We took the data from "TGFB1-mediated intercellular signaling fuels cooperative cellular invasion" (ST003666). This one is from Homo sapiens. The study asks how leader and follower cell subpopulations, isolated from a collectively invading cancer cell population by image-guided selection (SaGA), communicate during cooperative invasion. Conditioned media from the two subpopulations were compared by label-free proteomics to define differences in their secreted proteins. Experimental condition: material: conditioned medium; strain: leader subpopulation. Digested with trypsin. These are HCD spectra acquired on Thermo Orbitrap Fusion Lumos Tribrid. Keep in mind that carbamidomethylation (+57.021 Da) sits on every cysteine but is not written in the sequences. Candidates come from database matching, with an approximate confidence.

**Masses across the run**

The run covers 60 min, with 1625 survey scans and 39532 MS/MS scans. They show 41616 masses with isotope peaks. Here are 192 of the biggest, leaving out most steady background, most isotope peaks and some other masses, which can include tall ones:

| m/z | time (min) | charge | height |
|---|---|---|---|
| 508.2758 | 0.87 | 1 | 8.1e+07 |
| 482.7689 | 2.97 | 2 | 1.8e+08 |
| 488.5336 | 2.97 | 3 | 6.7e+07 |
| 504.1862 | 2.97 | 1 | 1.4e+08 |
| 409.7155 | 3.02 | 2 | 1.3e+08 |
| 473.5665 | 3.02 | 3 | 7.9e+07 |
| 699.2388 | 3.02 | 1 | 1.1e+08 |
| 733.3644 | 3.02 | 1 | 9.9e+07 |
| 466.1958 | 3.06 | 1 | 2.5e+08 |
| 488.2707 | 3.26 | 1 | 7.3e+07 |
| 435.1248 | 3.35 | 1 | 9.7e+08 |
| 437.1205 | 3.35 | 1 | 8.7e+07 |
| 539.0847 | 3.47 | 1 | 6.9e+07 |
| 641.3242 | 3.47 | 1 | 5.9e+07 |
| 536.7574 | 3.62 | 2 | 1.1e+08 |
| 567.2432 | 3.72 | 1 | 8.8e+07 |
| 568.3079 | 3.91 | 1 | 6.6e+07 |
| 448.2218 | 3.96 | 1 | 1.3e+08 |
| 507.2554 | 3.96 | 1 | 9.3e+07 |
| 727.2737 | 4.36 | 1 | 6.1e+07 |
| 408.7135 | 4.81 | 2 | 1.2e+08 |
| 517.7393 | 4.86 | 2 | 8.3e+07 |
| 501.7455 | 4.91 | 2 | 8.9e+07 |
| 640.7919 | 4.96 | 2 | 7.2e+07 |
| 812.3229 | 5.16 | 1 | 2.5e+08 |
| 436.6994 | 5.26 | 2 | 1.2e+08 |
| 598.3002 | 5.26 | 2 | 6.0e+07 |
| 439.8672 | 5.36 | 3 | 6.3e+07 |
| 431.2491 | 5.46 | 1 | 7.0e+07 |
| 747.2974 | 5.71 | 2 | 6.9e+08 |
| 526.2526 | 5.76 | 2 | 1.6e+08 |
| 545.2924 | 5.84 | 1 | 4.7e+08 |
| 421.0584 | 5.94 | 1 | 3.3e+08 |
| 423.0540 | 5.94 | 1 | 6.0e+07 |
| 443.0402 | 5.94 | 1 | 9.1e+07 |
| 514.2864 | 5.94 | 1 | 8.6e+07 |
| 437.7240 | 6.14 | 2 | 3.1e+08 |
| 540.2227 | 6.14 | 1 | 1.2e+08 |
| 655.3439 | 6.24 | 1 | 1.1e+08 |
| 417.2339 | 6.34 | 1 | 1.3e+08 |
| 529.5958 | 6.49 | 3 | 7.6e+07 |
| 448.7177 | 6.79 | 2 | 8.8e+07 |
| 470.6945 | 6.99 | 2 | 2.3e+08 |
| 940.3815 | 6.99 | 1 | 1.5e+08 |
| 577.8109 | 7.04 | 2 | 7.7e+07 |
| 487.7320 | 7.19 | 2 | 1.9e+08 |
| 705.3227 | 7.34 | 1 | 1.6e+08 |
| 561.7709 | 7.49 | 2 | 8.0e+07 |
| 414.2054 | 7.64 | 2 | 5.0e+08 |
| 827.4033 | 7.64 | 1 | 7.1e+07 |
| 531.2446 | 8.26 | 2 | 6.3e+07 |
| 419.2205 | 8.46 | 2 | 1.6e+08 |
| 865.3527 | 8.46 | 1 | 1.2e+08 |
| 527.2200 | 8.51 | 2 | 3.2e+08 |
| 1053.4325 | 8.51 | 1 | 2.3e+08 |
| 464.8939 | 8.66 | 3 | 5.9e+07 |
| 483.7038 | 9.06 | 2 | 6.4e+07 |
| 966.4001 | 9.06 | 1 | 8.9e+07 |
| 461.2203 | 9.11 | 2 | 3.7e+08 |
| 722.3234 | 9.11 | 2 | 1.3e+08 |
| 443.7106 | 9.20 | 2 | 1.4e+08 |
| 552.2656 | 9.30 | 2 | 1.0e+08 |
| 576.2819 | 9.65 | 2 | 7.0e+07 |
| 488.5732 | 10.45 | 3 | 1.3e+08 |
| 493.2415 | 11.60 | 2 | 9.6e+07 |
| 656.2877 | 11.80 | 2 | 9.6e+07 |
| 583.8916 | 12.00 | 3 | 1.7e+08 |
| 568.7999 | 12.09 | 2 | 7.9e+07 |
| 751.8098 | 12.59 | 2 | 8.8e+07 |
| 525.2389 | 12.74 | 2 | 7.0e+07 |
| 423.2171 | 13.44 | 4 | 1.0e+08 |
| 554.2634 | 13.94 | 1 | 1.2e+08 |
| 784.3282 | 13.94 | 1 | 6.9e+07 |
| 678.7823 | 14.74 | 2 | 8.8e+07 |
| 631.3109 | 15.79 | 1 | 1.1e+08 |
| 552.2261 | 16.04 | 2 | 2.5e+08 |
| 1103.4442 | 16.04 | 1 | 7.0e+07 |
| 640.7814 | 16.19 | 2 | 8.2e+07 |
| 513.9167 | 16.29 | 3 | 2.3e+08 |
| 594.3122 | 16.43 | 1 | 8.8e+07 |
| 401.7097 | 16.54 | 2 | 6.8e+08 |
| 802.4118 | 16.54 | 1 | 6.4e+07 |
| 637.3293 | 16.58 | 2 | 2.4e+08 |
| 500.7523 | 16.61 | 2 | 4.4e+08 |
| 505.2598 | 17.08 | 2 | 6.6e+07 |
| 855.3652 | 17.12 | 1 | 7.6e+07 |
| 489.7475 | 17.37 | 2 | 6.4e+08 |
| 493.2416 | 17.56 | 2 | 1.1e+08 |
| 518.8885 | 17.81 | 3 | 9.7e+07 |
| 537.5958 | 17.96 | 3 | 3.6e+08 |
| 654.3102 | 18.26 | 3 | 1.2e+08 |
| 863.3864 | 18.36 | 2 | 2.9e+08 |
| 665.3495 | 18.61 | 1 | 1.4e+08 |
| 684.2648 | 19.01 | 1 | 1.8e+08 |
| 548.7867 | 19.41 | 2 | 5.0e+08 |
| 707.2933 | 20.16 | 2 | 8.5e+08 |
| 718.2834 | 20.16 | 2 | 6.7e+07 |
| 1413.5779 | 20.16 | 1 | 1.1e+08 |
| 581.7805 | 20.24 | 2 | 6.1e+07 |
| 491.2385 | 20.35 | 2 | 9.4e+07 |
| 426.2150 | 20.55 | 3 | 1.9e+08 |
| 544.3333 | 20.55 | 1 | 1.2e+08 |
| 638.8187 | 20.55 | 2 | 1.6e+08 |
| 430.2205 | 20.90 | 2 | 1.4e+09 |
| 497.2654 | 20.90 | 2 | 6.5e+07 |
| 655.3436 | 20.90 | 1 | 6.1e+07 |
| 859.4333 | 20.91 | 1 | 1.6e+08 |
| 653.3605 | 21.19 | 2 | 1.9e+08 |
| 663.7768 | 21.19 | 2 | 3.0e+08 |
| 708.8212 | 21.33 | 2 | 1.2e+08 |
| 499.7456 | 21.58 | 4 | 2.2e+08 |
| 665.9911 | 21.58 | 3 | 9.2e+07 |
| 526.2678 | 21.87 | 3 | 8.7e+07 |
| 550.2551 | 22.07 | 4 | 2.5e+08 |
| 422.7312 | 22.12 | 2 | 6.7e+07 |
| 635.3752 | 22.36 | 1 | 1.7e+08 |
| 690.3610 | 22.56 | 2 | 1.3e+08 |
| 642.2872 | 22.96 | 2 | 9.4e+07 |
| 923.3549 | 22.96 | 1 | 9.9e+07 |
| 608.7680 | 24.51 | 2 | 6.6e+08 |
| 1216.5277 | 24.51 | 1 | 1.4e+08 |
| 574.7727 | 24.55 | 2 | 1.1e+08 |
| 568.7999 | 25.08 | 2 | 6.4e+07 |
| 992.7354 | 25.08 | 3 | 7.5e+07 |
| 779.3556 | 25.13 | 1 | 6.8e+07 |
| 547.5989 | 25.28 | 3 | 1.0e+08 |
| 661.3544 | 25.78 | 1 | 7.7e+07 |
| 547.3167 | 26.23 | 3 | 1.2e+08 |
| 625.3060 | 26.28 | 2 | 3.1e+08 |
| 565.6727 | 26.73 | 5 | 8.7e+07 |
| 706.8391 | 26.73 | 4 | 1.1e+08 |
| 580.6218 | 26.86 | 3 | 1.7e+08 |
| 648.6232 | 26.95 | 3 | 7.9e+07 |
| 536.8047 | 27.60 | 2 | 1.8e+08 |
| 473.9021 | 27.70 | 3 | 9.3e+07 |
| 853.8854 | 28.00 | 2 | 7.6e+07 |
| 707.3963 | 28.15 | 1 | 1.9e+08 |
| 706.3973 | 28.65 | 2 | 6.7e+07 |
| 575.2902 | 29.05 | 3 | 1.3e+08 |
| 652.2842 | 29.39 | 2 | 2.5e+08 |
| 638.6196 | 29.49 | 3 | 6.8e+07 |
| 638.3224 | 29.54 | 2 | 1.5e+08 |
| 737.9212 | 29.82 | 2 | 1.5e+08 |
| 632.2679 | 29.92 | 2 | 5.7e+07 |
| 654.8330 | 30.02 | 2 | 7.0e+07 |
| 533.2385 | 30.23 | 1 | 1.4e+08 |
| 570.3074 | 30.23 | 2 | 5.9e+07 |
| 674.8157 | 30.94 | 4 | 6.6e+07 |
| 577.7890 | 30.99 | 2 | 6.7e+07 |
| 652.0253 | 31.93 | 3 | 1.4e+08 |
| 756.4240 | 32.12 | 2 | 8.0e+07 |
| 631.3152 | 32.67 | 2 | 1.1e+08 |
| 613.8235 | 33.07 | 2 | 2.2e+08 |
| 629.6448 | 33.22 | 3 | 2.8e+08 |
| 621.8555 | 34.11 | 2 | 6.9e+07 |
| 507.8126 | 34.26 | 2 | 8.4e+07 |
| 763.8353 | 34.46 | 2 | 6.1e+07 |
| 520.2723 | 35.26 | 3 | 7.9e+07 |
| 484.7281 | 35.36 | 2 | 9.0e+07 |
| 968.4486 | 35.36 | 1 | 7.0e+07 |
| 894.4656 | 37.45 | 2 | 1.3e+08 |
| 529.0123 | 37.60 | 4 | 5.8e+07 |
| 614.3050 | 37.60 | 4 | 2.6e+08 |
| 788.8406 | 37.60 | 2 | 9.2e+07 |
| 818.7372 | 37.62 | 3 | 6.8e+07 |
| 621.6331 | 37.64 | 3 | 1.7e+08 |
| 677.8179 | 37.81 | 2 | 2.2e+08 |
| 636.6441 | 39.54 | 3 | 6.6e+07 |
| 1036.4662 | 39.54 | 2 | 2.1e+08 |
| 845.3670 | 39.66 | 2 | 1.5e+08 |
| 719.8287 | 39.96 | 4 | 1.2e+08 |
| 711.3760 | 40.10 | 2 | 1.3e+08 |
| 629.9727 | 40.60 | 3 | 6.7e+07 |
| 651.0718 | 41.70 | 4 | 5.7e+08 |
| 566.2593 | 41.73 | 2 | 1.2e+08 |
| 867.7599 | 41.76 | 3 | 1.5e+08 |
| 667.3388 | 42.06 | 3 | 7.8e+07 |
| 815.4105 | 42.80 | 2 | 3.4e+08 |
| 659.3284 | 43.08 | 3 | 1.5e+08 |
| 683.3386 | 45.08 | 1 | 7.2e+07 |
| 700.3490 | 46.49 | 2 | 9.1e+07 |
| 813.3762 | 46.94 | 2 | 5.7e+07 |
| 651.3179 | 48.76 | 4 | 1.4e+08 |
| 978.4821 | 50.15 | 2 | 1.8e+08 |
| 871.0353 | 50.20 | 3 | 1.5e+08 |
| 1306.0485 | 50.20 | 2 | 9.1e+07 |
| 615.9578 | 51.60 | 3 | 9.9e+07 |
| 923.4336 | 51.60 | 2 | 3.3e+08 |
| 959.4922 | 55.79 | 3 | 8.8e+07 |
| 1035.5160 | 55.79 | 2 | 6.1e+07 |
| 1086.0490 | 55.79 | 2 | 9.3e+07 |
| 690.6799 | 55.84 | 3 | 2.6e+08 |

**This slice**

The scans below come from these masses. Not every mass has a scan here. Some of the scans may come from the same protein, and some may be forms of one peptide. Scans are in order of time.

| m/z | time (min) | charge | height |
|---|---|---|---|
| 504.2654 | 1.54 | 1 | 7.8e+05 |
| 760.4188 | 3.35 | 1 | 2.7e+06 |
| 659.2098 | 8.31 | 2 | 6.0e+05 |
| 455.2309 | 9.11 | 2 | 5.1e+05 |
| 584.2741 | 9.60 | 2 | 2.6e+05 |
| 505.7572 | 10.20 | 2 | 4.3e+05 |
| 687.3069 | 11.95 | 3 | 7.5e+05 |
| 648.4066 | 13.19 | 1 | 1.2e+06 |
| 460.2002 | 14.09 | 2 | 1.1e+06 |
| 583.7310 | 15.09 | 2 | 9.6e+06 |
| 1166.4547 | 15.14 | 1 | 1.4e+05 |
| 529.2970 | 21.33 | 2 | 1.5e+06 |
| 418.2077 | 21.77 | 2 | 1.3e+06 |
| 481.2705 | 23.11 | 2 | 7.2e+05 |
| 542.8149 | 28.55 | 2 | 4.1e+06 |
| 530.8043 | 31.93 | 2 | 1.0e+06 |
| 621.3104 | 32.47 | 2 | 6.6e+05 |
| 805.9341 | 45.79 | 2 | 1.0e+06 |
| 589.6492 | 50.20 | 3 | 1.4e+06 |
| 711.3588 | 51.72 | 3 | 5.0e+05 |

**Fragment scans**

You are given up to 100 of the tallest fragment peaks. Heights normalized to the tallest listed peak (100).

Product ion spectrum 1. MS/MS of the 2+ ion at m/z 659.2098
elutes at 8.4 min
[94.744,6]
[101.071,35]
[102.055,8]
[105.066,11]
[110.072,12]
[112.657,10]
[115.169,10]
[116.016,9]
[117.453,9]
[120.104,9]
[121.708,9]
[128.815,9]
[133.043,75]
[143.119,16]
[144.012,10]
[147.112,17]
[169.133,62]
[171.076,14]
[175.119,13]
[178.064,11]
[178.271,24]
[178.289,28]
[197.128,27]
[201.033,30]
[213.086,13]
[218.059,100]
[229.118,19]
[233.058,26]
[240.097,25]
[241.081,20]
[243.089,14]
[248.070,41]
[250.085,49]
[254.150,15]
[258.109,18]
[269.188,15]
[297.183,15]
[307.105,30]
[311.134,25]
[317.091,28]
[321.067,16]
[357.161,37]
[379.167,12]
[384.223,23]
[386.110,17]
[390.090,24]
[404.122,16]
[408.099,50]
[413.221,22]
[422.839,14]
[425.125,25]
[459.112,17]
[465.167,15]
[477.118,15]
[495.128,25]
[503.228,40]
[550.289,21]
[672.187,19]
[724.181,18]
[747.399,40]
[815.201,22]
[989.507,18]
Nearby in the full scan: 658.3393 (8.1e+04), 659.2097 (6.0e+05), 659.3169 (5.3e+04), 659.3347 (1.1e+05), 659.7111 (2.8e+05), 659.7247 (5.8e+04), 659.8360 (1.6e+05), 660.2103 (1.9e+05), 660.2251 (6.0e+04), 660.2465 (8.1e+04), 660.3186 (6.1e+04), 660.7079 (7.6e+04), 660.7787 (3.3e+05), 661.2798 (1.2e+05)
Candidate sequences:
1) SCCSCCPVGCA [99%]
What each peak is: Imm-C(cam) (133.043), b2 (248.070), y2 (250.085), internal PVG (254.150), y3 (307.105), internal CPV (357.161), b3-H2O (390.090), b3 (408.099), b4-H2O (477.118), b4 (495.128), y5 (503.228), b6 (815.201)

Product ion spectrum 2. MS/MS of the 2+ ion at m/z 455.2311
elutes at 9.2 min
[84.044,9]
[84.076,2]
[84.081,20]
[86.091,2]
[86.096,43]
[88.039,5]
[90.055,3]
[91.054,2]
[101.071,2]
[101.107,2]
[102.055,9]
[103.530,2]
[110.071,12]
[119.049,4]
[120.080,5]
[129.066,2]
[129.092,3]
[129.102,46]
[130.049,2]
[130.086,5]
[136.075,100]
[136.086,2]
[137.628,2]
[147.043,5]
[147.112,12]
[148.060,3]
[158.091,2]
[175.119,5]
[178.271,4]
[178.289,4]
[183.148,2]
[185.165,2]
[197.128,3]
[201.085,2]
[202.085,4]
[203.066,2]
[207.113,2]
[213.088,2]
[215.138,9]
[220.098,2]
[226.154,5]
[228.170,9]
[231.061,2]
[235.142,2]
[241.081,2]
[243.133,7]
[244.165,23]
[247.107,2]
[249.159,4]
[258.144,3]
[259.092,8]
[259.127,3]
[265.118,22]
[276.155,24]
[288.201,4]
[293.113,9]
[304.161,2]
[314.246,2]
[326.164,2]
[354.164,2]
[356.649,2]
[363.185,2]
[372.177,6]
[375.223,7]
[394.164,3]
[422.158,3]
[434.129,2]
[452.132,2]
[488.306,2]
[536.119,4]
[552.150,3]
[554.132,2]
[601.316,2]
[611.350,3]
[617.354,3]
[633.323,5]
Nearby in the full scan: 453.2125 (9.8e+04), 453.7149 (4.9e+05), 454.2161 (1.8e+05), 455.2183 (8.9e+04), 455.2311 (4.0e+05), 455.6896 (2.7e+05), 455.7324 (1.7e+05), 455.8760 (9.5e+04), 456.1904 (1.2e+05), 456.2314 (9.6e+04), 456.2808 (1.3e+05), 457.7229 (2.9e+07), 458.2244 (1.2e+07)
Candidate sequences:
1) YEEIVKE [50%]
What each peak is: Imm-E-H2O (84.044), Imm-K-NH3 (84.081), Imm-L/I (86.096), Imm-K (101.107), Imm-E (102.055), y1-H2O (130.049), Imm-Y (136.075), y1 (148.060), internal EI-CO (215.138), internal VK (228.170), internal EE-H2O (241.081), internal EI (243.133), y2-H2O (258.144), internal EE (259.092), y2-NH3 (259.127), a2 (265.118), y2 (276.155), b2 (293.113), internal EEI-H2O (354.164), internal EEI (372.177), y3 (375.223), a3 (394.164), b3 (422.158), y4 (488.306), y5 (617.354)

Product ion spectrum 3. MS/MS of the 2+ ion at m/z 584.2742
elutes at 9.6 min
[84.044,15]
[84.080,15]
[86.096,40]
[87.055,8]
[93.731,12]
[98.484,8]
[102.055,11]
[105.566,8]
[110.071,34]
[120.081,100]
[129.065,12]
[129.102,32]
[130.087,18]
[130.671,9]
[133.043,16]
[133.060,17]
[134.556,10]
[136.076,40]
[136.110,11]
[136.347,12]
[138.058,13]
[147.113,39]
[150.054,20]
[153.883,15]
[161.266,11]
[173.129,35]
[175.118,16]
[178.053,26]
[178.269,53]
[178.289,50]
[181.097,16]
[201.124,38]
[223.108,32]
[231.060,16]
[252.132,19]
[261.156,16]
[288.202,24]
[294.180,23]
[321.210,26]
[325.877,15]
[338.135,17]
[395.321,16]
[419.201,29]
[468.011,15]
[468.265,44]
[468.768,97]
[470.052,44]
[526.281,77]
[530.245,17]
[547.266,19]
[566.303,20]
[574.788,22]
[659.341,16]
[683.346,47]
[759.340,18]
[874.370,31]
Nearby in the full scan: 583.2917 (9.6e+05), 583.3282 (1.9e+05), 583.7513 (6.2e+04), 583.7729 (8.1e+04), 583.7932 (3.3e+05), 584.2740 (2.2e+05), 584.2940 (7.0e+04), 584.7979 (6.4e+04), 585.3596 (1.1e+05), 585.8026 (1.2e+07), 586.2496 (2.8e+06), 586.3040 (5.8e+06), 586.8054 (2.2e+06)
Candidate sequences:
1) RFDQPDDFK [98%]
What each peak is: Imm-Q-NH3 (84.044), Imm-K-NH3 (84.080), Imm-F (120.081), y1-H2O (129.102), y1-NH3 (130.087), y1 (147.113), y2 (294.180), b3 (419.201), b4 (547.266), b6 (759.340), b7 (874.370)

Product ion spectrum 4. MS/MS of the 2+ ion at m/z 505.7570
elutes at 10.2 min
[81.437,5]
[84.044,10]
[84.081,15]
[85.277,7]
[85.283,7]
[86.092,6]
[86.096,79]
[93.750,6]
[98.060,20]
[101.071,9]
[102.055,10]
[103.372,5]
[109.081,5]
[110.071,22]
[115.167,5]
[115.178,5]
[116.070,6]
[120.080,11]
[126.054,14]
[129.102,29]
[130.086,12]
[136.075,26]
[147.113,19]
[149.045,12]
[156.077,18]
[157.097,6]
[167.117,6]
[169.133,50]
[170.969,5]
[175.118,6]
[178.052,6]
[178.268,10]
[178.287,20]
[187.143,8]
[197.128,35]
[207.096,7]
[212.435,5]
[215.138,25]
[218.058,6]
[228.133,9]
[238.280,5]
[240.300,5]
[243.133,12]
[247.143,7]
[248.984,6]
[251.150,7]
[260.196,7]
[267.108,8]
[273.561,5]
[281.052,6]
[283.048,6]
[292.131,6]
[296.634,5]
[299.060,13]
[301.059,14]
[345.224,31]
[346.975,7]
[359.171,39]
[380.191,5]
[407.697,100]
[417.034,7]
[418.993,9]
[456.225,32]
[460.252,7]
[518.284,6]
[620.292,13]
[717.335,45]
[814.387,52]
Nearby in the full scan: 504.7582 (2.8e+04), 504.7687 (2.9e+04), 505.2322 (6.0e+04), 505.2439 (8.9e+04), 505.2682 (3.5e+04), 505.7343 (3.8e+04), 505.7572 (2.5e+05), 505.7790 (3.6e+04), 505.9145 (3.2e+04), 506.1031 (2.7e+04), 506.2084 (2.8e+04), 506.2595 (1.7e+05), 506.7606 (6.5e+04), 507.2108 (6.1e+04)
Candidate sequences:
1) VPPPCDLGR [99%]
What each peak is: Imm-L/I (86.096), a2 (169.133), y1 (175.118), b2 (197.128), y3 (345.224), y6++ (359.171), y7++ (407.697), y8++ (456.225), y4 (460.252), y6 (717.335), y7 (814.387)

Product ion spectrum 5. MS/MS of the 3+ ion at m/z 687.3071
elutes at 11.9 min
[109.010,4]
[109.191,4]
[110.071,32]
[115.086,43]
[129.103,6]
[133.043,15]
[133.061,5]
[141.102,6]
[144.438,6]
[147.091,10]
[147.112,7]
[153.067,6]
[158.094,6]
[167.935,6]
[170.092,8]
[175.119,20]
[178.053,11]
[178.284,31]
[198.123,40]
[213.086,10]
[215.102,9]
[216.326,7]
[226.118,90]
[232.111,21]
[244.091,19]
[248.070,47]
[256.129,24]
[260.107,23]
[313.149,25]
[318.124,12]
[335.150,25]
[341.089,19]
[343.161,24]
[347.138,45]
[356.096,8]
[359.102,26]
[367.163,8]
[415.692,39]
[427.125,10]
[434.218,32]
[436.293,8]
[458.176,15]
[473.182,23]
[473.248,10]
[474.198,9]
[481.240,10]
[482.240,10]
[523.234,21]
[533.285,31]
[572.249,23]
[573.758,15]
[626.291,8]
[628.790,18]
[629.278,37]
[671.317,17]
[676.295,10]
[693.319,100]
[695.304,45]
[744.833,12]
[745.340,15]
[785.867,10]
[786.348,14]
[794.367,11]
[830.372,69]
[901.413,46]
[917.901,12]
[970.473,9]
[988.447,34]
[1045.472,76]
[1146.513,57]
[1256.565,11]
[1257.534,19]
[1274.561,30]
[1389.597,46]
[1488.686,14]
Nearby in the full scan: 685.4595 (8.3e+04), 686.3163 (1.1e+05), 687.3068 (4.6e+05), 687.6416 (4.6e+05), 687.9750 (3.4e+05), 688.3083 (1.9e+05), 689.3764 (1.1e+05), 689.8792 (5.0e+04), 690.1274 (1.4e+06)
Candidate sequences:
1) PQSCVVDQTGSAHCVVCR [99%]
What each peak is: Imm-H (110.071), Imm-C(cam) (133.043), y1-NH3 (158.094), y1 (175.119), a2 (198.123), internal VD (215.102), b2 (226.118), internal CV-CO (232.111), internal DQ (244.091), internal SC (248.070), internal CV (260.107), b3 (313.149), y2-NH3 (318.124), y2 (335.150), internal VDQ (343.161), internal SCV (347.138), y6++ (415.692), y3 (434.218), b4 (473.182), internal CVVD (474.198), y9++ (523.234), y4 (533.285), b5 (572.249), y10++ (573.758), y11-H2O++ (628.790), y11-NH3++ (629.278), b6 (671.317), y5-NH3 (676.295), y5 (693.319), y12++ (695.304), y13++ (744.833), y13++ M+1 (745.340), y14-NH3++ (785.867), b7 (786.348), y14++ (794.367), y6 (830.372), y7 (901.413), y16++ (917.901), y8 (988.447), y9 (1045.472), y10 (1146.513), y11-H2O (1256.565), y11-NH3 (1257.534), y11 (1274.561), y12 (1389.597), y13 (1488.686)

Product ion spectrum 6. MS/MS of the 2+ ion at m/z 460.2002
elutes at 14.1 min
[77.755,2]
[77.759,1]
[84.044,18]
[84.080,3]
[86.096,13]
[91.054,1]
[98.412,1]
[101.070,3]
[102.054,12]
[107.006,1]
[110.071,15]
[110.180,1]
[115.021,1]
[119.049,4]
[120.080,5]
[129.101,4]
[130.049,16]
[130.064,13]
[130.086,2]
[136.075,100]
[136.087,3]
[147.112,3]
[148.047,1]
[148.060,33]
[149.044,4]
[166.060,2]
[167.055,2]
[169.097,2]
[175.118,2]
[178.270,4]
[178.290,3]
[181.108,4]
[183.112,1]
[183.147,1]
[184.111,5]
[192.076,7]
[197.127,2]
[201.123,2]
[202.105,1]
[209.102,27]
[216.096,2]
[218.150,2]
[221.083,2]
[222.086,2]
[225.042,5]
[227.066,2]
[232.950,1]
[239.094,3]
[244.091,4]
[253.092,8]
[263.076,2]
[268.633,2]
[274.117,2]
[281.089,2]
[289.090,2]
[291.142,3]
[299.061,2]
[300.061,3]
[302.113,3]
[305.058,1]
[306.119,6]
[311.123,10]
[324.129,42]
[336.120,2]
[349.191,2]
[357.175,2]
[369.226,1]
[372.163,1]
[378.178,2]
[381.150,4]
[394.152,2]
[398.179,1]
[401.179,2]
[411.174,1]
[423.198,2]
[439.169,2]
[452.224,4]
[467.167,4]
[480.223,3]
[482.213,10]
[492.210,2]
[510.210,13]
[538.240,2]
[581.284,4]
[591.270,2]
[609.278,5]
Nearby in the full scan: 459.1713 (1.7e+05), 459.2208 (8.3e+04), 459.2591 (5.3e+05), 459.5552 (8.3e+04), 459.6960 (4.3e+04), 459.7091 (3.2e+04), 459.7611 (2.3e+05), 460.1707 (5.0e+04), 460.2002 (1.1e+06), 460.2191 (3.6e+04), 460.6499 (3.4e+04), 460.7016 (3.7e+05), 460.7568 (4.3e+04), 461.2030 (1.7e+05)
Candidate sequences:
1) AHDWVYE [90%]
What each peak is: Imm-E-H2O (84.044), Imm-E (102.054), Imm-H (110.071), y1-H2O (130.049), Imm-Y (136.075), y1 (148.060), a2 (181.108), b2 (209.102), internal HD (253.092), internal DW-CO (274.117), internal DW (302.113), b3-H2O (306.119), y2 (311.123), b3 (324.129), internal DWV (401.179), internal HDW (439.169), a4 (482.213), b4 (510.210), internal HDWV (538.240), a5 (581.284), b5-H2O (591.270), b5 (609.278)

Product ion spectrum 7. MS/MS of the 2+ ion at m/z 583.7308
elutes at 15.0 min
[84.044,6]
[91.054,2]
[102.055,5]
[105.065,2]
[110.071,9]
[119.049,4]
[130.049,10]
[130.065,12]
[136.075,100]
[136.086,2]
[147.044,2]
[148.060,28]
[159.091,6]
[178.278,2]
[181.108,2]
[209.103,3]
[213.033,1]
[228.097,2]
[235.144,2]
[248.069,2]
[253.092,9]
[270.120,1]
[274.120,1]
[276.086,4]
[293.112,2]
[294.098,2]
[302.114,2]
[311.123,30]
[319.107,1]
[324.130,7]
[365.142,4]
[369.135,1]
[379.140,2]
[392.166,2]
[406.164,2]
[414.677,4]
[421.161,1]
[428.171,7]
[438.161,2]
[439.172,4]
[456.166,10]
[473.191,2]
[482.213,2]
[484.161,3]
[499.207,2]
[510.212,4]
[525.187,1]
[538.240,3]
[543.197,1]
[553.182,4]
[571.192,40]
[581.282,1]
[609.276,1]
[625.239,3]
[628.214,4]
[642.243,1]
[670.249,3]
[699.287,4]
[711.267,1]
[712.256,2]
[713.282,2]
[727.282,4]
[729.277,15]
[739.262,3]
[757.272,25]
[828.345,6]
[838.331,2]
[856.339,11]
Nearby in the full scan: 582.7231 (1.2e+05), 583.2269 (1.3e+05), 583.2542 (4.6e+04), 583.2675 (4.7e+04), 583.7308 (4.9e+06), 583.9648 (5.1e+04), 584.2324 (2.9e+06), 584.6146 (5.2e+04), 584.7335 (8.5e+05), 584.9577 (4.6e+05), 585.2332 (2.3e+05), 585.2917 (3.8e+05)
Compared with scan 6, the neutral mass is about 247.06 Da heavier. The peaks in common include that scan's y1 and y2. Shifted by that mass: scan 6's b2 to 456.166 (b4 here), b3 to 571.192 (b5 here), b4 to 757.272 (b6 here), b5 to 856.339 (b7 here).
Candidate sequences:
1) SCAHDWVYE [99%]
What each peak is: Imm-E-H2O (84.044), Imm-E (102.055), Imm-H (110.071), y1-H2O (130.049), Imm-Y (136.075), y1 (148.060), Imm-W (159.091), internal AH-CO (181.108), internal AH (209.103), b2 (248.069), internal HD (253.092), internal DW-CO (274.120), y2-H2O (293.112), internal DW (302.114), y2 (311.123), b3 (319.107), internal AHD (324.130), internal CAH (369.135), b6++ (379.140), a4 (428.171), internal HDW (439.172), b4 (456.166), internal CAHD (484.161), internal AHDW (510.212), internal HDWV (538.240), a5 (543.197), b5-H2O (553.182), b5 (571.192), a6 (729.277), b6-H2O (739.262), b6 (757.272), a7 (828.345), b7-H2O (838.331), b7 (856.339)

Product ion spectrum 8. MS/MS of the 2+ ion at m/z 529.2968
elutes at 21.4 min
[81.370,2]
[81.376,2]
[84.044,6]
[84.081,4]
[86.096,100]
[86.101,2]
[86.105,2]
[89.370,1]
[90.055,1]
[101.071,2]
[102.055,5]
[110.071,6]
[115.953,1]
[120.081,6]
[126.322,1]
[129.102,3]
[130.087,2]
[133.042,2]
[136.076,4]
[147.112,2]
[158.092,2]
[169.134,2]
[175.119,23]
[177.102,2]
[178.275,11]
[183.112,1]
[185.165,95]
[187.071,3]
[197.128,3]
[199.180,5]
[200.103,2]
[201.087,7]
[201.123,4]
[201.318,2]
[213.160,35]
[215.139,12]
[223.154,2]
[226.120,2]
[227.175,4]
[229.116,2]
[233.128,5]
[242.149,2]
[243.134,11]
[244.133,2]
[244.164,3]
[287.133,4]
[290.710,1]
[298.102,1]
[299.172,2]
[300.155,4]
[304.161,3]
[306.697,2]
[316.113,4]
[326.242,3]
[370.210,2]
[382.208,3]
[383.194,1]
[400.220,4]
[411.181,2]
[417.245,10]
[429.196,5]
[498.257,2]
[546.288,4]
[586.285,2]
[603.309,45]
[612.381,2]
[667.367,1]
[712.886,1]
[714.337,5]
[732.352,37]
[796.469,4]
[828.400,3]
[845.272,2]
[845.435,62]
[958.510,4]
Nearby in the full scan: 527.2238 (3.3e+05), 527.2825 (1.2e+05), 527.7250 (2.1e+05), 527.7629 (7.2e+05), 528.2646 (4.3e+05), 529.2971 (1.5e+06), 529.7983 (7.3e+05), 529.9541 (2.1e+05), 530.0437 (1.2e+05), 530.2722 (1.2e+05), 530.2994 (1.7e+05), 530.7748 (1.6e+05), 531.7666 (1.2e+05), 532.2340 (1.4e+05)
Candidate sequences:
1) VILEGELER [99%]
What each peak is: Imm-E-H2O (84.044), Imm-L/I (86.096), Imm-E (102.055), y1-NH3 (158.092), y1 (175.119), a2 (185.165), internal EG (187.071), internal IL-CO (199.180), b2 (213.160), internal LE-CO (215.139), internal IL (227.175), internal LE (243.134), y2-NH3 (287.133), internal EGE-H2O (298.102), internal LEG (300.155), y2 (304.161), internal EGE (316.113), b3 (326.242), y3-NH3 (400.220), y3 (417.245), internal LEGE (429.196), y4 (546.288), y5-NH3 (586.285), y5 (603.309), y6-H2O (714.337), y6 (732.352), y7 (845.435), y8 (958.510)

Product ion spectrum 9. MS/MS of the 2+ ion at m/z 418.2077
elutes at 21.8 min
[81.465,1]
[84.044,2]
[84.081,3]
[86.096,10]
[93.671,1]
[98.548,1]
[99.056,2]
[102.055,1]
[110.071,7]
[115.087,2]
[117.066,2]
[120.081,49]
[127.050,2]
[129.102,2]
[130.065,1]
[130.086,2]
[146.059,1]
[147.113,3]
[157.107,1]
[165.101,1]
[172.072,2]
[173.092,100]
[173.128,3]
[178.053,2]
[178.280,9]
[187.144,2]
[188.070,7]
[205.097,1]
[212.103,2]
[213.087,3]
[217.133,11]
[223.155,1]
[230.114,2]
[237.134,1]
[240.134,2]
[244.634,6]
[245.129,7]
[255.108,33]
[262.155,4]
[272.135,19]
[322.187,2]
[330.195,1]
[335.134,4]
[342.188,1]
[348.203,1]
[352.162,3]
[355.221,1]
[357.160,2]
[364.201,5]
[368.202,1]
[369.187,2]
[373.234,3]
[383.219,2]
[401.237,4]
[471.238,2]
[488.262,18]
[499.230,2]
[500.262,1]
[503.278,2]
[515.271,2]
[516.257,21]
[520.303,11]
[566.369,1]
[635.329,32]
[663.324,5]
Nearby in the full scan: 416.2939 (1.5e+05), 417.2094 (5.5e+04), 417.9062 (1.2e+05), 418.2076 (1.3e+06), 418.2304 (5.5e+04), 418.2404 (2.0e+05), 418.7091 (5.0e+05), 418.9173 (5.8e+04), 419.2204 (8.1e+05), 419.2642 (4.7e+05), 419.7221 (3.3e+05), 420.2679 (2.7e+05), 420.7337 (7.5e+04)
Candidate sequences:
1) DRPFFPG [75%]
What each peak is: Imm-F (120.081), y2 (173.092), internal PF-CO (217.133), internal PF (245.129), b2-NH3 (255.108), b2 (272.135), b3-NH3 (352.162), b3 (369.187), a4 (488.262), b4-NH3 (499.230), b4 (516.257), a5 (635.329), b5 (663.324)

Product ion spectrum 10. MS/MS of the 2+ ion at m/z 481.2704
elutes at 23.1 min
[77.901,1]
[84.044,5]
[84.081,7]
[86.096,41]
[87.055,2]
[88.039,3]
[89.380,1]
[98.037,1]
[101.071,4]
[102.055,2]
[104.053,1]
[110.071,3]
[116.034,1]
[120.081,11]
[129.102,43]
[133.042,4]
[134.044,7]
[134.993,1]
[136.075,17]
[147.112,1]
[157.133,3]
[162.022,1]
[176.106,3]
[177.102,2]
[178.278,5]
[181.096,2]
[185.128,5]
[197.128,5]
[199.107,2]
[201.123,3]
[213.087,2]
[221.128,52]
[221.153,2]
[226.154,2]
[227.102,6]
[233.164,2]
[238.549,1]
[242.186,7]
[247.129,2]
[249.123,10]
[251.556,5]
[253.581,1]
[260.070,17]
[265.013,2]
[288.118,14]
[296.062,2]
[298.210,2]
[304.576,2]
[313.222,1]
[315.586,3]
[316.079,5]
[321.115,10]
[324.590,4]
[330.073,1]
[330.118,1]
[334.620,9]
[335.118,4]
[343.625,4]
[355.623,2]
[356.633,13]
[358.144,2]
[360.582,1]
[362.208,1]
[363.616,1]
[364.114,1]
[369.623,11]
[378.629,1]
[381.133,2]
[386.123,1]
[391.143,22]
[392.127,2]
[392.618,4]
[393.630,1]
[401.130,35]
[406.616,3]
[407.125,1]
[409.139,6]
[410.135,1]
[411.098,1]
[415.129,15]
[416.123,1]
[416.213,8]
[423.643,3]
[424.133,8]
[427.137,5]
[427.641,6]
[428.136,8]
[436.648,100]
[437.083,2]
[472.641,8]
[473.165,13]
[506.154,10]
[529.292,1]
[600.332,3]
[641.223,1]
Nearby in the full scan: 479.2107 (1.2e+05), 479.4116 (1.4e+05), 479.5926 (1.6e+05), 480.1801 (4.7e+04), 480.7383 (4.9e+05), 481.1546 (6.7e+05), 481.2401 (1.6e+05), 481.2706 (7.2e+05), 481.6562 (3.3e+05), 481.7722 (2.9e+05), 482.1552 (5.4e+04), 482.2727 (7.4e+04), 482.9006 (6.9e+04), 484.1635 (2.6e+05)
Candidate sequences:
1) TFIAIKPDG [50%]
What each peak is: Imm-K-NH3 (84.081), Imm-L/I (86.096), Imm-D (88.039), Imm-F (120.081), a2 (221.128), b2 (249.123), y3 (288.118), internal IAI (298.210), internal AIK (313.222), b3 (362.208), y4 (416.213), y5 (529.292), y6 (600.332)

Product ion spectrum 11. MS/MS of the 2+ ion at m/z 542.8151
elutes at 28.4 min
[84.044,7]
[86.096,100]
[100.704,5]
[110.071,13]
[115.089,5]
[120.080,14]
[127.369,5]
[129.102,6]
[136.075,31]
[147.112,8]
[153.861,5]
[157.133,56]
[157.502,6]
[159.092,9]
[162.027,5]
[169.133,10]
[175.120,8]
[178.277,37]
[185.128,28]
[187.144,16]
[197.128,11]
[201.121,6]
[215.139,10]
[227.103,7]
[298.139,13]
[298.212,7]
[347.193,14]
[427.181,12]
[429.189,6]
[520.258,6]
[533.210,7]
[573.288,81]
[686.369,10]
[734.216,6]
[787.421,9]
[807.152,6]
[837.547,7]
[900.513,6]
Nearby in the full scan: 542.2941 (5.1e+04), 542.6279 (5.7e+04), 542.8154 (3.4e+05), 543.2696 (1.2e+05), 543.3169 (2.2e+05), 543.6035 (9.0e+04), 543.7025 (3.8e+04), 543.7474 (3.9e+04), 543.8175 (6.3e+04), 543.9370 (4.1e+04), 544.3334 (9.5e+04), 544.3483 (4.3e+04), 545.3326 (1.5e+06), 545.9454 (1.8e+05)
Candidate sequences:
1) ALLTIPEAEK [99%]
What each peak is: Imm-E-H2O (84.044), Imm-L/I (86.096), y1-H2O (129.102), y1 (147.112), a2 (157.133), b2 (185.128), internal LT-CO (187.144), internal LT-H2O (197.128), internal LT (215.139), internal PE (227.103), internal PEA (298.139), b3 (298.212), y3 (347.193), internal PEAE (427.181), y5 (573.288), y6 (686.369), y7 (787.421), y8 (900.513)

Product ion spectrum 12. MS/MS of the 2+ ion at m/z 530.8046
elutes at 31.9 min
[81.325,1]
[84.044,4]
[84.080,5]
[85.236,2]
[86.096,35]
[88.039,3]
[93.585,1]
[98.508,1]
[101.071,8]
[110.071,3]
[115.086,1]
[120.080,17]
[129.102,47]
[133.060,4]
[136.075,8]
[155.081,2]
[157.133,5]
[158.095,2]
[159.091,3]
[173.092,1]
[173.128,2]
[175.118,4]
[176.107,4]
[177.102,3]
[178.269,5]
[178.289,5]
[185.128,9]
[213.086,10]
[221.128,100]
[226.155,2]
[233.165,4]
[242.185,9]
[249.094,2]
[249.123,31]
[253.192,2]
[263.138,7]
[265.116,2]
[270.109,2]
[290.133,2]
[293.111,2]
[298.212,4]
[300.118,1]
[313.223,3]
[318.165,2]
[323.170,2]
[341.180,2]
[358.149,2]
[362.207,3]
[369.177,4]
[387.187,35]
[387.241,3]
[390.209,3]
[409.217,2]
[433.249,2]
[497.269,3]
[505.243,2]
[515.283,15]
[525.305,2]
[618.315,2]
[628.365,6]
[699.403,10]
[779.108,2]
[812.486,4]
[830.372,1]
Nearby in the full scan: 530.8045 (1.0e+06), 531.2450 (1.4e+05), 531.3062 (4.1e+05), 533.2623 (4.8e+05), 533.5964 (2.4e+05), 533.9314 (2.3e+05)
Candidate sequences:
1) TFIAIKPDGV [99%]
What each peak is: Imm-K-NH3 (84.080), Imm-L/I (86.096), Imm-D (88.039), Imm-F (120.080), internal IA-CO (157.133), internal IA (185.128), internal PD (213.086), a2 (221.128), internal KP (226.155), internal IK (242.185), b2 (249.123), internal PDG (270.109), y3 (290.133), internal IAI (298.212), internal AIK (313.223), internal KPD (341.180), b3 (362.207), y4-H2O (369.177), y4 (387.187), y5-H2O (497.269), y5 (515.283), y6 (628.365), y7 (699.403), y8 (812.486)

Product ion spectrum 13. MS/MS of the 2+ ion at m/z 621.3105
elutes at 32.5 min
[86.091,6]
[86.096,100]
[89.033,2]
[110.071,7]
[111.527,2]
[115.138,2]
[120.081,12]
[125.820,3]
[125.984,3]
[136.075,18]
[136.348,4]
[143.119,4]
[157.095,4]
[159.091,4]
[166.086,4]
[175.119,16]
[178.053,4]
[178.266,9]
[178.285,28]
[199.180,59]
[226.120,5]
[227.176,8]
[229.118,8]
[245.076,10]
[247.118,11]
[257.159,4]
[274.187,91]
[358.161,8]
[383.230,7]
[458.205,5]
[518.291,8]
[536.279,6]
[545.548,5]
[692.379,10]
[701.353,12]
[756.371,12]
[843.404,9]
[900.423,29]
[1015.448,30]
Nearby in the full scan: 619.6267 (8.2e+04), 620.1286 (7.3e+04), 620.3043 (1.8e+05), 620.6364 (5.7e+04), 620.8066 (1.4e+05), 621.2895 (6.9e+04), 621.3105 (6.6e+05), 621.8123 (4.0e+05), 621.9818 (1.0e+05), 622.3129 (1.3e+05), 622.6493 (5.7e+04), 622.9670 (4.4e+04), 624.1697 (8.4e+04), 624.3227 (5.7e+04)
Candidate sequences:
1) ILDGSGYFDVR [99%]
What each peak is: Imm-L/I (86.096), Imm-F (120.081), Imm-Y (136.075), y1 (175.119), a2 (199.180), b2 (227.176), internal LD (229.118), y2-NH3 (257.159), y2 (274.187), y4 (536.279), y6 (756.371), y7 (843.404), y8 (900.423), y9 (1015.448)

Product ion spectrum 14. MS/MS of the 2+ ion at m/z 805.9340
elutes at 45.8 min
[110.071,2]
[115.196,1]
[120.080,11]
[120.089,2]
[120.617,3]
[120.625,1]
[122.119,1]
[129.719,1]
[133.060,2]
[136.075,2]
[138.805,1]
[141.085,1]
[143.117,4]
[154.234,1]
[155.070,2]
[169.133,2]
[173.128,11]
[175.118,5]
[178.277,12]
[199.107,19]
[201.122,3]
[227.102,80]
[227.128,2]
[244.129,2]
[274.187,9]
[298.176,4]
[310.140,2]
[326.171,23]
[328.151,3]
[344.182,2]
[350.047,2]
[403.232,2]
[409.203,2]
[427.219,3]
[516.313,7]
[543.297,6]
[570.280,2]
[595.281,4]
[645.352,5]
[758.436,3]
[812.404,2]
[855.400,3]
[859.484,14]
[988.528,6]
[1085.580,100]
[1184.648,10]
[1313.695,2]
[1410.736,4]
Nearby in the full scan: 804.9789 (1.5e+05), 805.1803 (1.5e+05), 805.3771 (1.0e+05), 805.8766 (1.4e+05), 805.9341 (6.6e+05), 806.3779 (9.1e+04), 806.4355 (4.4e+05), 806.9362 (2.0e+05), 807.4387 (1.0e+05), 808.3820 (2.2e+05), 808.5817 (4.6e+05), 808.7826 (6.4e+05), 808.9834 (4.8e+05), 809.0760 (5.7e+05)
Candidate sequences:
1) SLPEVPETIELEVR [99%]
What each peak is: a2 (173.128), y1 (175.118), internal PE-CO (199.107), b2 (201.122), internal PE (227.102), y2 (274.187), b3 (298.176), internal PET-H2O (310.140), internal PEV (326.171), internal PET (328.151), internal ETI (344.182), y3 (403.232), b4-H2O (409.203), b4 (427.219), y4 (516.313), y9++ (543.297), y5 (645.352), y6 (758.436), y7 (859.484), y8 (988.528), y9 (1085.580), y10 (1184.648), y11 (1313.695), y12 (1410.736)

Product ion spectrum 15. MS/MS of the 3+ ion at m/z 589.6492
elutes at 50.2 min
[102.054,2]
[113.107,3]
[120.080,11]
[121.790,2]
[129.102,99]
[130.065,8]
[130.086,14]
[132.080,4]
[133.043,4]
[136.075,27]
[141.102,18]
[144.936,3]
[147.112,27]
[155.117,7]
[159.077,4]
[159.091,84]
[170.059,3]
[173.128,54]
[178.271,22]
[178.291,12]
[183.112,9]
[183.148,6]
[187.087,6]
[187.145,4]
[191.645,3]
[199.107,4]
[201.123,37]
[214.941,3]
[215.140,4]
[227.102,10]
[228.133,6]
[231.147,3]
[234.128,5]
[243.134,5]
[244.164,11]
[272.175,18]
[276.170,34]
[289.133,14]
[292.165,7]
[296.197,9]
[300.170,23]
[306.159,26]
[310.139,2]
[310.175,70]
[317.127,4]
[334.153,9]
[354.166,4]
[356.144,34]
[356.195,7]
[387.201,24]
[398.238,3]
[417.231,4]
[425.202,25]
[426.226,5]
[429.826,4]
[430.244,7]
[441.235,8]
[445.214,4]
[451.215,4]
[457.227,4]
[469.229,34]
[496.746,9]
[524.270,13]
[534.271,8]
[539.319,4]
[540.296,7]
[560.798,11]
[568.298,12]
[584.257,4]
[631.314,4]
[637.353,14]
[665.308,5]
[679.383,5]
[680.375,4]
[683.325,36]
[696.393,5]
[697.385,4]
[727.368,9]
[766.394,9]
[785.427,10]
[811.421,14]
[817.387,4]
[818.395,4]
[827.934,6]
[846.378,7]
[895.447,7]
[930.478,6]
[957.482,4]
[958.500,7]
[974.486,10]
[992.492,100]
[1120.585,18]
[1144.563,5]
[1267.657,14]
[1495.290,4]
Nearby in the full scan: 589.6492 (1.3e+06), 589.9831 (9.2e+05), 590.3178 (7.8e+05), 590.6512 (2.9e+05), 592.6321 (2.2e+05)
Candidate sequences:
1) ISLWFKPEELVDYK [99%]
What each peak is: Imm-E (102.054), Imm-F (120.080), y1-H2O (129.102), y1-NH3 (130.086), Imm-Y (136.075), y1 (147.112), Imm-W (159.091), a2 (173.128), b2-H2O (183.112), internal PE-CO (199.107), b2 (201.123), internal EL-CO (215.140), internal PE (227.102), internal EL (243.134), internal LW-CO (272.175), internal FK (276.170), y2-H2O (292.165), b3-H2O (296.197), internal LW (300.170), internal WF-CO (306.159), y2 (310.175), internal WF (334.153), internal PEE (356.144), internal SLW (387.201), y3 (425.202), internal ELVD (457.227), internal PEEL (469.229), y8++ (496.746), y4 (524.270), internal SLWF (534.271), y9++ (560.798), internal PEELV (568.298), y5 (637.353), internal PEELVD (683.325), y11++ (727.368), y6 (766.394), y8-H2O (974.486), y8 (992.492), y9 (1120.585), y10 (1267.657)

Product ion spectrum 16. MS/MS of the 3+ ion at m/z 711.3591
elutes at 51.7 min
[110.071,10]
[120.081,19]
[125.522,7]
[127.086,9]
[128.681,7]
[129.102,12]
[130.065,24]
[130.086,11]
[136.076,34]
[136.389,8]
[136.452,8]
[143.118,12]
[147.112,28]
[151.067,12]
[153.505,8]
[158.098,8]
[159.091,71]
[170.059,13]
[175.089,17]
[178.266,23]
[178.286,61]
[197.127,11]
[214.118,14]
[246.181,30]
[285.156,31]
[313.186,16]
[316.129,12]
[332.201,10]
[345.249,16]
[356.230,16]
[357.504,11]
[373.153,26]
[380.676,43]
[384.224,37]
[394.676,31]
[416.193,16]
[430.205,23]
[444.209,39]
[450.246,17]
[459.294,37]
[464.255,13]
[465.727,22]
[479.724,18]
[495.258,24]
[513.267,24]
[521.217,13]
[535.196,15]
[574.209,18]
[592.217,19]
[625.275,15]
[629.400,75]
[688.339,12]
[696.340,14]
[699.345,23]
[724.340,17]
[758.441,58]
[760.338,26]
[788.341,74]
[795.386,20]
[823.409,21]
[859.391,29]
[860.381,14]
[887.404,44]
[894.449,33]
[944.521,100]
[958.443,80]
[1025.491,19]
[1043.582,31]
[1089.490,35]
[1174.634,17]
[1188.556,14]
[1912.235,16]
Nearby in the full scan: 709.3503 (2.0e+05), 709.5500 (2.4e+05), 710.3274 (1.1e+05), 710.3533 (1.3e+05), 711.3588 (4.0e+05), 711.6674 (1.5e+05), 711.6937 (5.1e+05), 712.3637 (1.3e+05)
Candidate sequences:
1) YM(+15.99)HSGPVVAMVWEGLNVVK [99%]
What each peak is: Imm-H (110.071), y1-H2O (129.102), y1-NH3 (130.086), Imm-Y (136.076), y1 (147.112), Imm-W (159.091), internal PV (197.127), internal NV (214.118), y2 (246.181), internal GLN (285.156), internal NVV (313.186), internal WE (316.129), y3 (345.249), internal WEG (373.153), internal GLNV (384.224), b7++ (394.676), b8++ (444.209), y4 (459.294), y8-NH3++ (464.255), b9++ (479.724), b4 (535.196), b5-H2O (574.209), b5 (592.217), b6-CH4SO (625.275), y6 (629.400), b7-CH4SO (724.340), y7 (758.441), b7 (788.341), b8-CH4SO (823.409), b8 (887.404), b9-CH4SO (894.449), y8 (944.521), b9 (958.443), b10-CH4SO (1025.491), y9 (1043.582), b10 (1089.490), y10 (1174.634), b11 (1188.556)

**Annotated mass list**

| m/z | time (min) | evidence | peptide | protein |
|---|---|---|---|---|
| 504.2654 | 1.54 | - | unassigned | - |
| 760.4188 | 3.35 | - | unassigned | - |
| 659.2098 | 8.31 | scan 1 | SCCSCCPVGCA | MT1X (or a close relative) |
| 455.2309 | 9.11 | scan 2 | YEEIVKE (uncertain) | EEF1A1 (or a close relative), if the peptide is right |
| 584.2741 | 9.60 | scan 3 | RFDQPDDFK | HSPG2 |
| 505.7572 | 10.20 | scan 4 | VPPPCDLGR | LTBP4 |
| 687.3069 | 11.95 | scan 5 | PQSCVVDQTGSAHCVVCR | FSTL3 |
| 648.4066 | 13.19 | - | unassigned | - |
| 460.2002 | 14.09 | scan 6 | AHDWVYE | NME2 (or a close relative) |
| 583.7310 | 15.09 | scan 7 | SCAHDWVYE | NME2 (or a close relative) |
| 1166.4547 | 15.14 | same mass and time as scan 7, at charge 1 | SCAHDWVYE | NME2 (or a close relative) |
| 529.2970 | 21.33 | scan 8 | VILEGELER | TPM4 (or a close relative) |
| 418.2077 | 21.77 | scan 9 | DRPFFPG (uncertain) | NME2 (or a close relative), if the peptide is right |
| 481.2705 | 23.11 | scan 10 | TFIAIKPDG (only a guess) | NME2 (or a close relative), if the peptide is right |
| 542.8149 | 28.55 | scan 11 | ALLTIPEAEK | CAND1 |
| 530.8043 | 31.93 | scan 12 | TFIAIKPDGV | NME2 (or a close relative) |
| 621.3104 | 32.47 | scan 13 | ILDGSGYFDVR | ADI1 |
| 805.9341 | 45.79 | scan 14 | SLPEVPETIELEVR | HSPG2 |
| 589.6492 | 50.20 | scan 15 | ISLWFKPEELVDYK | NME2 |
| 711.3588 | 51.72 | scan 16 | YM(+15.99)HSGPVVAMVWEGLNVVK | a variant or close relative of NME2 |

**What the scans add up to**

- Scans 3 and 14: 2 peptides of Basement membrane-specific heparan sulfate proteoglycan core protein (HSPG2, P98160). These scans cover residues 543-551 and 4222-4235 of its 4391 residues.
- Scans 6, 7, 12, 15 and 16: 5 peptides of Nucleoside diphosphate kinase B (NME2, P22392) or of its close relatives. Scans 9 and 10 may belong here too.